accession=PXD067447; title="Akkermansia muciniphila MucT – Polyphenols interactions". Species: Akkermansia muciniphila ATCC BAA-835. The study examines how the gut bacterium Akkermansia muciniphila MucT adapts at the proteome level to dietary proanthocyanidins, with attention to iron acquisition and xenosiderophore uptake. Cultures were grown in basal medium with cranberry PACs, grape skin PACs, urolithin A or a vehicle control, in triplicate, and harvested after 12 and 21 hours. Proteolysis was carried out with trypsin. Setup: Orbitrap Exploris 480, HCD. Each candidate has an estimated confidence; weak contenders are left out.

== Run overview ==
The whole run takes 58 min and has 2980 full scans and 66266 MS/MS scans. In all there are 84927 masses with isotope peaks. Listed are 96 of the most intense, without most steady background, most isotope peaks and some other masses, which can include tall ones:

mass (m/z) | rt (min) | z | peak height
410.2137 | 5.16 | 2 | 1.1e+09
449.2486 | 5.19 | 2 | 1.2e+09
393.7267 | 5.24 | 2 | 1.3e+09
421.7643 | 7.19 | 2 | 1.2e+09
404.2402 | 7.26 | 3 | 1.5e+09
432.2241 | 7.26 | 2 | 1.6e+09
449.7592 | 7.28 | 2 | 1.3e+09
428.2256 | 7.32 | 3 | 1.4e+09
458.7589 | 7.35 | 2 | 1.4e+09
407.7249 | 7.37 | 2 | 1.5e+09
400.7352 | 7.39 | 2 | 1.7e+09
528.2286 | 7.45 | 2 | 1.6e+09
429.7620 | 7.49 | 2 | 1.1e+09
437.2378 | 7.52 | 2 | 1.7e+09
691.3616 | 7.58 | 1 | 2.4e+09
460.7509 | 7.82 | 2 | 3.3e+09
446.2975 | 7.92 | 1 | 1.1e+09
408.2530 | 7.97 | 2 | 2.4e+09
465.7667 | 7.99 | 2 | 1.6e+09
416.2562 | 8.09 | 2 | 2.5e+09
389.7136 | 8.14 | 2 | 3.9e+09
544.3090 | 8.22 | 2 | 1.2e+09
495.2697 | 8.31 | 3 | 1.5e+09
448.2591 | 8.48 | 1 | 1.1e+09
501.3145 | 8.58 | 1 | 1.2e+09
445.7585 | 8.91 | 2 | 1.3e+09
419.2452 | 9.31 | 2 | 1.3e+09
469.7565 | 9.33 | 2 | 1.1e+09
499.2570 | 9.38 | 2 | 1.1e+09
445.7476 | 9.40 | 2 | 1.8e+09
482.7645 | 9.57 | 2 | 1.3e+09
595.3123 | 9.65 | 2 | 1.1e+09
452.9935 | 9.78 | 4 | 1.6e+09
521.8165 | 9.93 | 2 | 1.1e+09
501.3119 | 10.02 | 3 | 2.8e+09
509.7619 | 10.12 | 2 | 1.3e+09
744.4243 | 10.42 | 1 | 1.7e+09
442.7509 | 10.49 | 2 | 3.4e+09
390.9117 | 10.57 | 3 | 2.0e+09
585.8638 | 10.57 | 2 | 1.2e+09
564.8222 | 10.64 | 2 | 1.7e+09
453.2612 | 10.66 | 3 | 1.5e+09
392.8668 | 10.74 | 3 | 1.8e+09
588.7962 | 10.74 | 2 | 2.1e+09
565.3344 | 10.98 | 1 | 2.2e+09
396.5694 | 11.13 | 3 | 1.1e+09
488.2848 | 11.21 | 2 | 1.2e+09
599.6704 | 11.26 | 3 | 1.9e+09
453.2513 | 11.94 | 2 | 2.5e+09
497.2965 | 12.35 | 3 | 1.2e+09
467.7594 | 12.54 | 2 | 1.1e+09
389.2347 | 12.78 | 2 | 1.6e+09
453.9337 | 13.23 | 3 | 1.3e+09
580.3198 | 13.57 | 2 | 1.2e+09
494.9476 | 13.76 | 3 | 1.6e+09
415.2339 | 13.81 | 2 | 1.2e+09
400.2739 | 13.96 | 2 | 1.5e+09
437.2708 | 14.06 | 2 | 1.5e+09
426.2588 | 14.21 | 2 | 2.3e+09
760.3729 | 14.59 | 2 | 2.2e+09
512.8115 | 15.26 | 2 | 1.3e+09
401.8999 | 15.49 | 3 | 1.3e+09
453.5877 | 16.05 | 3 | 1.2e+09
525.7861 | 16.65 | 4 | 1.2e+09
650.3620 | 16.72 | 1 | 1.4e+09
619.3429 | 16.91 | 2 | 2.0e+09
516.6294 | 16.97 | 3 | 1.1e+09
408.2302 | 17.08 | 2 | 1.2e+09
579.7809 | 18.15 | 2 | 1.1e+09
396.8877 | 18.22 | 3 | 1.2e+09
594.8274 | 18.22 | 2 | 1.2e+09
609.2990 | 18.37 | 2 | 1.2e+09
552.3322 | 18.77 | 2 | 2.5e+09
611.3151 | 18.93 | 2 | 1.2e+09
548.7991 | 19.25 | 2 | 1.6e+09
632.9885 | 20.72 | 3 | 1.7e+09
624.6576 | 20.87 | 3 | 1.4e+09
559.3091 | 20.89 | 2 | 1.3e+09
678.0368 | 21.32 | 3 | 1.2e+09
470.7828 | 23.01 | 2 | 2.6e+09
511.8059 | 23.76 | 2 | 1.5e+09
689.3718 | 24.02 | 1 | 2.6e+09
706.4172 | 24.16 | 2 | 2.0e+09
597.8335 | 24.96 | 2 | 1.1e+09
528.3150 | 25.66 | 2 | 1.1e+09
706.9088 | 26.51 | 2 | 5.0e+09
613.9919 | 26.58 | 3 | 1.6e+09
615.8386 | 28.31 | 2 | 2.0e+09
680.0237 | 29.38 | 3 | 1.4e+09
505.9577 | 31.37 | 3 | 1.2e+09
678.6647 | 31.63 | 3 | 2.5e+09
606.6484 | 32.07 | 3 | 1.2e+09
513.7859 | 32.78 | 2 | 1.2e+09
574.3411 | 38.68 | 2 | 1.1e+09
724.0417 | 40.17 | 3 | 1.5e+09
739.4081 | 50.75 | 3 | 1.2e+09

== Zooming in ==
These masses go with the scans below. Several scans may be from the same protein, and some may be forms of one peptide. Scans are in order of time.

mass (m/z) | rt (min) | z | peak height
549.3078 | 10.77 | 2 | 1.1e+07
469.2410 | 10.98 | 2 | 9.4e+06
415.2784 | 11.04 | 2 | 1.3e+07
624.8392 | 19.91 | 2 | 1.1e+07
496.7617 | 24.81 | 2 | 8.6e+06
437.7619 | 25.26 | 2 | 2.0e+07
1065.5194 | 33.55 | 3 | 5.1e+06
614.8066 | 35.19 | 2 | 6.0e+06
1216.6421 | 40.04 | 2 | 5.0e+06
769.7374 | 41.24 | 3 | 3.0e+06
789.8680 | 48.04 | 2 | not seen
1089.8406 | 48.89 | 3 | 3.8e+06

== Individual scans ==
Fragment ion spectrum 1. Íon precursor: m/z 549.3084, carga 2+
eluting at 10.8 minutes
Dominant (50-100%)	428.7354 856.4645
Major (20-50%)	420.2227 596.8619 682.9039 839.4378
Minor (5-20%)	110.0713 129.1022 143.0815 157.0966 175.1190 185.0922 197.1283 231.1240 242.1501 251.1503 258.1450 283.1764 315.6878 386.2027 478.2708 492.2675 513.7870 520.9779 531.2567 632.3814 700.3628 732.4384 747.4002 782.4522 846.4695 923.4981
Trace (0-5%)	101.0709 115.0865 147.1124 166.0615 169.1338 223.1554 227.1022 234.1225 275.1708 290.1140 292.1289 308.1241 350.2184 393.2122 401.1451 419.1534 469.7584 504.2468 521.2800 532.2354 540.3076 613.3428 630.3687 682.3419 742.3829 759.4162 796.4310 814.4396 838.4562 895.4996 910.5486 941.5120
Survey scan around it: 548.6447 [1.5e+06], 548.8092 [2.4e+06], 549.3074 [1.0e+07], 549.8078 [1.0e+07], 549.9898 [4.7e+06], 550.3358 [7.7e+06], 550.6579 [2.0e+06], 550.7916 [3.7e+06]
Best match: AAVPEAVRER, probability 0.99
Annotated peaks: y7++ = 428.7354 | y7 = 856.4645 | y7-NH3 = 839.4378 | y7-NH3++ = 420.2227 | y8++ = 478.2708 | y1 = 175.1190 | b2 = 143.0815 | b3 = 242.1501 | y5++ = 315.6878 | internal-VP = 197.1283 | b9 = 923.4981 | y9++ = 513.7870 | y5-NH3 = 613.3428 | a2 = 115.0865 | internal-VP-CO = 169.1338 | a9 = 895.4996 | p-H2O++ = 540.3076 | y7-H2O = 838.4562 | y5 = 630.3687 | y6 = 759.4162 | y6-NH3 = 742.3829 | y8-NH3++ = 469.7584 | internal-PE = 227.1022

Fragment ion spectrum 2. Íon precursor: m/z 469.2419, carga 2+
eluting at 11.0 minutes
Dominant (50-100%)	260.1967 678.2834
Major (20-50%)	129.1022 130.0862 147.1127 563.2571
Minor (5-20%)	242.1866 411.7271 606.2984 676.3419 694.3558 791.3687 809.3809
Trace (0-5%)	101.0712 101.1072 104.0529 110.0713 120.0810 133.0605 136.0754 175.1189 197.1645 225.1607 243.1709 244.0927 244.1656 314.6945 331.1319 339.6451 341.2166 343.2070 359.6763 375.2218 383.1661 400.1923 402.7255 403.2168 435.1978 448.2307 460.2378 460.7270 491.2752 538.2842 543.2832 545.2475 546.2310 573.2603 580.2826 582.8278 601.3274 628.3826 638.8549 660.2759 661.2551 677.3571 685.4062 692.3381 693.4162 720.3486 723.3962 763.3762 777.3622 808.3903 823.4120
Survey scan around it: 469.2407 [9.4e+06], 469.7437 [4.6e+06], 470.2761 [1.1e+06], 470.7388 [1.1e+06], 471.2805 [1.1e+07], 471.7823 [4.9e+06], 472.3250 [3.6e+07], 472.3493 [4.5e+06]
Best match: DQRYDLK, probability 0.99
Annotated peaks: b5 = 678.2834 | y2 = 260.1967 | b4 = 563.2571 | y1-H2O = 129.1022 | y1 = 147.1127 | y1-NH3 = 130.0862 | y6++ = 411.7271 | b6 = 791.3687 | y2-H2O = 242.1866 | b5-NH3 = 661.2551 | b4-NH3 = 546.2310 | y5-NH3 = 677.3571 | b3 = 400.1923 | p-NH3++ = 460.7270 | y6-H2O++ = 402.7255 | y6-NH3++ = 403.2168 | a6 = 763.3762 | b5++ = 339.6451 | p-H2O++ = 460.2378 | immonium K = 101.1072 | immonium Y = 136.0754 | b2 = 244.0927 | internal-RYD = 435.1978 | b3-NH3 = 383.1661 | immonium Q = 101.0712 | b4-H2O = 545.2475 | y3 = 375.2218 | y2-NH3 = 243.1709 | internal-QRY = 448.2307 | y4 = 538.2842 | b5-NH3++ = 331.1319 | b5-H2O = 660.2759

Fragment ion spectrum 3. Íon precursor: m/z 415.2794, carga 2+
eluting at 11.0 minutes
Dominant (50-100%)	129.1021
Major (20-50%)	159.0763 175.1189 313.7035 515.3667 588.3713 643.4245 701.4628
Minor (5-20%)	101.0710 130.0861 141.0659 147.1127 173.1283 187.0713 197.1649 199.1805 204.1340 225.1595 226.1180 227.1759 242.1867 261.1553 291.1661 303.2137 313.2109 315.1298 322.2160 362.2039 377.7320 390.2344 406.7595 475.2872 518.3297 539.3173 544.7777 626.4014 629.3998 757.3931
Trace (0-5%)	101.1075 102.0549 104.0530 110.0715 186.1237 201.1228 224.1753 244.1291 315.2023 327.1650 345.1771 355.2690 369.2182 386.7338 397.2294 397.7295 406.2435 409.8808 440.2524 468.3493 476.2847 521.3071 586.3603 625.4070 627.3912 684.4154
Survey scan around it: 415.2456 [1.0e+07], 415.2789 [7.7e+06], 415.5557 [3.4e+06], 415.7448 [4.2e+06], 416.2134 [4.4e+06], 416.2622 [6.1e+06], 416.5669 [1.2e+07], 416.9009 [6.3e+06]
Best match: KLILTNK, probability 0.99
Annotated peaks: y1-H2O = 129.1021 | y5 = 588.3713 | y6 = 701.4628 | y3 = 362.2039 | y4 = 475.2872 | y1 = 147.1127 | y2 = 261.1553 | y1-NH3 = 130.0861 | b2 = 242.1867 | b2-NH3 = 225.1595 | a1 = 101.1075 | y2-NH3 = 244.1291 | b3 = 355.2690 | y3-NH3 = 345.1771 | b4 = 468.3493 | b2-H2O = 224.1753

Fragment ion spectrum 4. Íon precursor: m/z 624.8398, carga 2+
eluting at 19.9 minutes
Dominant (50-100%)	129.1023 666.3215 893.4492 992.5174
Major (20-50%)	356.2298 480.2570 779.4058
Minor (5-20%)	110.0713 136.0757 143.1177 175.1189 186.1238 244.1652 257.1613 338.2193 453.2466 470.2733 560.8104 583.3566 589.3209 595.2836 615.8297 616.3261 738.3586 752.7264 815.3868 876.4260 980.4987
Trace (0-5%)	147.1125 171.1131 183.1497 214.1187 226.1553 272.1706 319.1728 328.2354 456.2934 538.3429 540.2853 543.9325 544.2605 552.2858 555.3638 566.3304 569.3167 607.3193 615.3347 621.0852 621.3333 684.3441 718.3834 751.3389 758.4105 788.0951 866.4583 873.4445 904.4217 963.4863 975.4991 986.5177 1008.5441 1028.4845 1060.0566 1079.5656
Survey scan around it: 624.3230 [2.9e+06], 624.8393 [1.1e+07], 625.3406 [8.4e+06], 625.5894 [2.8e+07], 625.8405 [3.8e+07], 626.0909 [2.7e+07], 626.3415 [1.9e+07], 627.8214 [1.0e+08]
Best match: AGKVNIADSFAR, probability 0.99
Annotated peaks: y8 = 893.4492 | y6 = 666.3215 | y9 = 992.5174 | b4 = 356.2298 | y7 = 779.4058 | y4 = 480.2570 | internal-GK = 186.1238 | b3 = 257.1613 | p-NH3++ = 616.3261 | y10++ = 560.8104 | b4-H2O = 338.2193 | y5 = 595.2836 | b6 = 583.3566 | y11++ = 589.3209 | b5 = 470.2733 | y1 = 175.1189 | b5-NH3 = 453.2466 | p-H2O++ = 615.8297 | y8-NH3 = 876.4260 | a4 = 328.2354 | a6 = 555.3638 | y9-NH3 = 975.4991 | internal-VN = 214.1187 | b6-NH3 = 566.3304
Probably mixed in: GLVNKWNQYK (2+), giving y1 = 147.1125 | b2 = 171.1131 | y5 = 738.3586 | y6 = 866.4583 | y7 = 980.4987 | y8 = 1079.5656

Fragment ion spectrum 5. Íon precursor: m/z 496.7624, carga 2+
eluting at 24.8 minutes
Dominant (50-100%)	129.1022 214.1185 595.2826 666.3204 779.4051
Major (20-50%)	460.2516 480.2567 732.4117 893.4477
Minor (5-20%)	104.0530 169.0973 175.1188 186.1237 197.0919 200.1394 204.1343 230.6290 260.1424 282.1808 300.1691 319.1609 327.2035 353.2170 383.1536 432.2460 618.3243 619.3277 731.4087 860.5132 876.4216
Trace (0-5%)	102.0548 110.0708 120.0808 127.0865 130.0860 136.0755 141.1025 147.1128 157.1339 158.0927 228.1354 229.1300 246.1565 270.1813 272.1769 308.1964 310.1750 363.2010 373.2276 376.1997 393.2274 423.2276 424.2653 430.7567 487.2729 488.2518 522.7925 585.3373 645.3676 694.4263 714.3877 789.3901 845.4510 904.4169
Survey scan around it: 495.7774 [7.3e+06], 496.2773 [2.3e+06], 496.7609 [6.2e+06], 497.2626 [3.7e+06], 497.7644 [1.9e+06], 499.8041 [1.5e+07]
Relative to scan 4, this peptide measures about 256.15 Da lighter. Recurring here: that scan's y1, y4, y5, y6, y7 and y8. Moved by the same mass: that scan's b5 to 214.1185 (b2 here), b6 to 327.2035 (b3 here).
Best match: VNIADSFAR, probability 0.99
Annotated peaks: y6 = 666.3204 | b2 = 214.1185 | y7 = 779.4051 | y5 = 595.2826 | y4 = 480.2567 | y8 = 893.4477 | internal-NI-CO = 200.1394 | b2-NH3 = 197.0919 | a2 = 186.1237 | y1 = 175.1188 | b3 = 327.2035 | y8-NH3 = 876.4216 | immonium F = 120.0808 | y3 = 393.2274 | internal-NI = 228.1354 | y2-NH3 = 229.1300 | y3-NH3 = 376.1997 | b3-NH3 = 310.1750 | p-NH3++ = 488.2518 | y2 = 246.1565 | y1-NH3 = 158.0927
Probably mixed in: MKIWLDGK (2+), giving y1 = 147.1128 | y2 = 204.1343 | b2 = 260.1424 | y3 = 319.1609 | b3 = 373.2276 | y4 = 432.2460 | y5 = 618.3243 | y6 = 731.4087

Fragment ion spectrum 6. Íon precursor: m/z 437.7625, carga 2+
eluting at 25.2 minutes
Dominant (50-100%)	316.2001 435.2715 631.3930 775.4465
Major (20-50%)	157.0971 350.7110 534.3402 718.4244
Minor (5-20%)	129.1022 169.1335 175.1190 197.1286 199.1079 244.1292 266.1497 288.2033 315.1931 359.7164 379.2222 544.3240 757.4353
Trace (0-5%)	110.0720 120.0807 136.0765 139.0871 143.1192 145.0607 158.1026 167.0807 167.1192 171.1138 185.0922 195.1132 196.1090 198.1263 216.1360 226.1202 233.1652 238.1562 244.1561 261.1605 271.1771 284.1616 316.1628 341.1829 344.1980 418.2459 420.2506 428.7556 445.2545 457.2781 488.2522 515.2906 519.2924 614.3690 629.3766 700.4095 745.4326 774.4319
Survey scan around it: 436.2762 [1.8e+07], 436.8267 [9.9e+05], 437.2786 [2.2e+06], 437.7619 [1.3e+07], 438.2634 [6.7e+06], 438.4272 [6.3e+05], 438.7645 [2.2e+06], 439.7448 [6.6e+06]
Best match: VGSPVFLR, probability 0.99
Annotated peaks: y7 = 775.4465 | y5 = 631.3930 | y5++ = 316.2001 | y3 = 435.2715 | y4 = 534.3402 | b2 = 157.0971 | y6-H2O++ = 350.7110 | y6 = 718.4244 | y1 = 175.1190 | y7-H2O++ = 379.2222 | internal-PV-CO = 169.1335 | a2 = 129.1022 | b3 = 244.1292 | y6++ = 359.7164 | internal-PV = 197.1286 | y7-H2O = 757.4353 | internal-SPV-H2O = 266.1497 | y2 = 288.2033 | internal-SP-H2O = 167.0807 | internal-GS = 145.0607 | internal-SP = 185.0922 | immonium F = 120.0807 | b2-H2O = 139.0871 | p-H2O++ = 428.7556 | internal-PVF = 344.1980 | y3-NH3 = 418.2459 | y5-NH3 = 614.3690 | y2-NH3 = 271.1771 | b3-H2O = 226.1202 | a3 = 216.1360 | b4 = 341.1829 | internal-FL-CO = 233.1652 | internal-FL = 261.1605 | b7 = 700.4095 | internal-PVFL = 457.2781 | internal-SPV = 284.1616 | b2 13C = 158.1026

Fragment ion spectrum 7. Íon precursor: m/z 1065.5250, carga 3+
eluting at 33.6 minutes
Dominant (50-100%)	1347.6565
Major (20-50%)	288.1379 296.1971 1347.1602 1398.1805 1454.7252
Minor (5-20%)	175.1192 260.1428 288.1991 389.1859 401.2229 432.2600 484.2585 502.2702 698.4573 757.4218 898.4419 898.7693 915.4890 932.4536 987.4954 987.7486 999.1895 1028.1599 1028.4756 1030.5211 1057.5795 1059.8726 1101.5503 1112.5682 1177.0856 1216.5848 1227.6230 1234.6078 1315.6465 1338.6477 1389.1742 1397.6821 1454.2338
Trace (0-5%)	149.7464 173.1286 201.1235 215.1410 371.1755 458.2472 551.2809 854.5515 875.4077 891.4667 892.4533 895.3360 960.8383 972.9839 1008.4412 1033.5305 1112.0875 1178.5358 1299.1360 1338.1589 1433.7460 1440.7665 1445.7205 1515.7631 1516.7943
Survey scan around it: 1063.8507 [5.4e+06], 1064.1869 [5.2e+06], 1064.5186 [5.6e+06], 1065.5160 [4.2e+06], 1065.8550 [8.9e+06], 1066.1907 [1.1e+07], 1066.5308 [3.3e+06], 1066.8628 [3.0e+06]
Best match: none found

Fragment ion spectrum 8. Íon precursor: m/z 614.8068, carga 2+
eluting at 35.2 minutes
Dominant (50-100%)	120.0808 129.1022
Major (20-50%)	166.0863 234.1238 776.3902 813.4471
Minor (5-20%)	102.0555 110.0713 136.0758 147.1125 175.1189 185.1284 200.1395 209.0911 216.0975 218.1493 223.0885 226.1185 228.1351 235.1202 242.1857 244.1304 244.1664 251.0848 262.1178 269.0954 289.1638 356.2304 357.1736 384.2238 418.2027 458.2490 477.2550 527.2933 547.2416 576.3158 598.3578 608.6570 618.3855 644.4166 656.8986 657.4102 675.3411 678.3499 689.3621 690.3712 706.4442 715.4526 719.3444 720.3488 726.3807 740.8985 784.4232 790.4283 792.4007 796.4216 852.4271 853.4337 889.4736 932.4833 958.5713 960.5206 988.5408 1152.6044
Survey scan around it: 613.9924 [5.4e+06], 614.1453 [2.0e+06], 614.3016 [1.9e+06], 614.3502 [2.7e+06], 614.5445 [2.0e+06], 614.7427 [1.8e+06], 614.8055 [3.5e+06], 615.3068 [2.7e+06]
Best match: LKNIETNFCF, probability 0.99
Annotated peaks: immonium F = 120.0808 | y1 = 166.0863 | b7 = 813.4471 | y2 = 269.0954 | b3 = 356.2304 | b8 = 960.5206 | b7-NH3 = 796.4216 | b2 = 242.1857 | y2-H2O = 251.0848 | b5 = 598.3578 | immonium E = 102.0555
Probably mixed in: NFKAEVYVLTKEEGGR (3+), giving y1 = 175.1189 | b2 = 262.1178 | y3 = 289.1638 | y4 = 418.2027 | y6 = 675.3411 | b6 = 689.3621 | y7 = 776.3902 | b7 = 852.4271 | y8 = 889.4736 | y9 = 988.5408

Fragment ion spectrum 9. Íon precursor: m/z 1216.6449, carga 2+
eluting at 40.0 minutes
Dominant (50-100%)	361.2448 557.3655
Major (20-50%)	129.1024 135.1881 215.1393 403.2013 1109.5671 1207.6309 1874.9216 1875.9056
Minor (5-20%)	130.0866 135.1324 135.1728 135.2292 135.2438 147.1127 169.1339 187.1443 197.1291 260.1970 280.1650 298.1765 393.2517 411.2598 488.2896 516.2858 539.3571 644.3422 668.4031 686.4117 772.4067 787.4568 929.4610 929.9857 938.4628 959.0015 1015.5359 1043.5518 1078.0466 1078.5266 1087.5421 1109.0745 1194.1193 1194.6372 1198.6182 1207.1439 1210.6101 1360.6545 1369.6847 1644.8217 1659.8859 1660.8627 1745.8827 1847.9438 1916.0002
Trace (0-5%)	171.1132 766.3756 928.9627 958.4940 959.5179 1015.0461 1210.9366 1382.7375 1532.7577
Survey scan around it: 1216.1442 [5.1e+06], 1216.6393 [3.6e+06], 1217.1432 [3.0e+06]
Best match: no confident match
Several fragments fit a peptide of similar m/z: TLMGIGAQNYYRYLTEPVTLK (2+), giving y1 = 147.1127 | b2 = 215.1393 | y2 = 260.1970 | y3 = 361.2448 | b4 = 403.2013 | b5 = 516.2858 | y5 = 557.3655 | b7 = 644.3422 | y6 = 686.4117 | b8 = 772.4067 | y7 = 787.4568 | b14 = 1644.8217 | b16 = 1874.9216 | y16 = 1916.0002

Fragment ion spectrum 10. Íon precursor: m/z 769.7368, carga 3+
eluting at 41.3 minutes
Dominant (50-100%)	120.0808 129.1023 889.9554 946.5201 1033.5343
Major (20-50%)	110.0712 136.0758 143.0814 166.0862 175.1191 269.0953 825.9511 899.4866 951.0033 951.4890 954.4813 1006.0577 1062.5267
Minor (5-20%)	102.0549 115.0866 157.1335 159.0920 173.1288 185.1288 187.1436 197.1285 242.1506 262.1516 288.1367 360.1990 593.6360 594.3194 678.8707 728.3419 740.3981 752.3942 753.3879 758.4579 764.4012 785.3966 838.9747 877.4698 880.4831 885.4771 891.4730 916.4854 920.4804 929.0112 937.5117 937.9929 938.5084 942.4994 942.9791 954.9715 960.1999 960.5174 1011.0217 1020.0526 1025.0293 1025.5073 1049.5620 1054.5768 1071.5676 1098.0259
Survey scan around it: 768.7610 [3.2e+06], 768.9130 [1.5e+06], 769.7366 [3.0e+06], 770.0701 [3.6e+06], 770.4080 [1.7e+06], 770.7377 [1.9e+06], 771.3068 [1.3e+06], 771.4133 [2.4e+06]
Against scan 1, the neutral mass is about 1209.59 Da heavier. Recurring here: scan 1's b2 and b3. Moved by the same mass, divided by the ion's charge: scan 1's y5++ to 920.4804 (y15++ here), y7++ to 1033.5343 (y17++ here).
Best match: AAVPEAVRERLKNIETNFCF, probability 0.90
Annotated peaks: immonium F = 120.0808 | b17++ = 946.5201 | y17++ = 1033.5343 | y1 = 166.0862 | y2 = 269.0953 | b2 = 143.0814 | b18++ = 1020.0526 | b19++ = 1071.5676 | a2 = 115.0866 | b15++ = 838.9747 | immonium E = 102.0549 | b3 = 242.1506 | b17-H2O++ = 937.5117 | y15++ = 920.4804

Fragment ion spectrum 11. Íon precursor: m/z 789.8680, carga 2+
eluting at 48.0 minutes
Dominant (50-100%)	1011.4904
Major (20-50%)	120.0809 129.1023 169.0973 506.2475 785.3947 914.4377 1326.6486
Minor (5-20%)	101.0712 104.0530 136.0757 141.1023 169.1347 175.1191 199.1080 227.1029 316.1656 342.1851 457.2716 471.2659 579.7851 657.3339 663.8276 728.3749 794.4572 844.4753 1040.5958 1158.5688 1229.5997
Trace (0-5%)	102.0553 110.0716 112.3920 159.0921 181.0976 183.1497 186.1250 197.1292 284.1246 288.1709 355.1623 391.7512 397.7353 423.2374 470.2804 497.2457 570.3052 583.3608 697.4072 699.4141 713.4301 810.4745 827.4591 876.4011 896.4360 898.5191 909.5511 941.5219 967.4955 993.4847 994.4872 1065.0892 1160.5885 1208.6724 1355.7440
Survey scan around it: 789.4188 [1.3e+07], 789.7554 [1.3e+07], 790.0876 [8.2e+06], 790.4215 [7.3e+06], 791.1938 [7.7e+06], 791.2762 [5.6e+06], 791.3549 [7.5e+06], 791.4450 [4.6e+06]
Best match: unidentified
Several fragments fit a peptide of similar m/z: MPIKINFPVPAFPEGASFFTR (3+), giving y1 = 175.1191 | b3 = 342.1851 | y3 = 423.2374 | b4 = 470.2804 | y4 = 570.3052 | b5 = 583.3608 | y5 = 657.3339 | b6 = 697.4072 | y6 = 728.3749 | y7 = 785.3947 | b7 = 844.4753 | y8 = 914.4377 | b8 = 941.5219 | y9 = 1011.4904 | b9 = 1040.5958 | y11 = 1229.5997 | y12 = 1326.6486

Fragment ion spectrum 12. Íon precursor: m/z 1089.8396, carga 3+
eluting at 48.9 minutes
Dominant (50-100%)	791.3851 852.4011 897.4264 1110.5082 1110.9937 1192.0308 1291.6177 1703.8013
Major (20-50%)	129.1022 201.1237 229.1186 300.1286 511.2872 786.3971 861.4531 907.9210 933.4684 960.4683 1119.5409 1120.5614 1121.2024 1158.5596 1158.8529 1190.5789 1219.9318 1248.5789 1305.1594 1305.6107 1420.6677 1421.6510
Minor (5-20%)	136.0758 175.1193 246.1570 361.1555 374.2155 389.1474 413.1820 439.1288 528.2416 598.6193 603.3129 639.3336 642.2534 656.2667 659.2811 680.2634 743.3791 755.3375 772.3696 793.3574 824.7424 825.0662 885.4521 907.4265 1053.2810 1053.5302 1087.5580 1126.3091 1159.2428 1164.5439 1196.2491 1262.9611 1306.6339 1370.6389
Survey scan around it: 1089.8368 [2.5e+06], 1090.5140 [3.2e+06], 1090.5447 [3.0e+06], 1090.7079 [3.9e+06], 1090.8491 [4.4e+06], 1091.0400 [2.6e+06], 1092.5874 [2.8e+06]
Best match: VENGQMLLYGCDIQPWETAGEFFQHQAR, probability 0.99
Annotated peaks: y14++ = 852.4011 | y14 = 1703.8013 | y20++ = 1192.0308 | y11 = 1291.6177 | y19++ = 1110.5082 | y9 = 1119.5409 | y6 = 786.3971 | y21++ = 1248.5789 | y10 = 1190.5789 | internal-NGQ = 300.1286 | y7 = 933.4684 | y15-NH3++ = 907.9210 | b2 = 229.1186 | a2 = 201.1237 | y12 = 1420.6677 | y5 = 639.3336 | b5 = 528.2416 | y15-H2O++ = 907.4265 | b7-NH3 = 755.3375 | b7 = 772.3696 | y3 = 374.2155 | b6-NH3 = 642.2534 | y1 = 175.1193 | b6 = 659.2811 | internal-PWE = 413.1820 | y23++ = 1370.6389 | b8 = 885.4521 | internal-GCDI = 389.1474 | immonium Y = 136.0758 | internal-YGCD = 439.1288 | y2 = 246.1570

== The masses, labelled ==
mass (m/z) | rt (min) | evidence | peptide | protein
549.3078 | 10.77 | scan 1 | AAVPEAVRER | PDZ/DHR/GLGF domain protein (B2UN50)
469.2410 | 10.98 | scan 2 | DQRYDLK | smpB
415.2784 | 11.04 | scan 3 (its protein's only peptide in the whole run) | KLILTNK | YidE/YbjL duplication (B2UQF4) (rests on one peptide)
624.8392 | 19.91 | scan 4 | AGKVNIADSFAR | smpB
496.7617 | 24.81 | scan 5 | VNIADSFAR | smpB
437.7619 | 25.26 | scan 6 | VGSPVFLR | 2-dehydro-3-deoxyphosphooctonate aldolase (A0AAX0WL44)
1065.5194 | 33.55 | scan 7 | unknown | -
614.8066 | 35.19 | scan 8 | LKNIETNFCF | PDZ/DHR/GLGF domain protein (B2UN50)
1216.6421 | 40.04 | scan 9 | unknown | -
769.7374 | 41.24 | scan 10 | AAVPEAVRERLKNIETNFCF | PDZ/DHR/GLGF domain protein (B2UN50)
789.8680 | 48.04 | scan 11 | unknown | -
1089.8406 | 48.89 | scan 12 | VENGQMLLYGCDIQPWETAGEFFQHQAR | smpB

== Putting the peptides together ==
- Scans 1, 8 and 10: 3 peptides of PDZ/DHR/GLGF domain protein (Amuc_1844, B2UN50). These scans cover residues 300-319 of its 319 residues.
- Scans 2, 4, 5 and 12: 4 peptides of SsrA-binding protein (smpB, B2ULK9). These scans cover residues 37-76 and 128-134 of its 152 residues.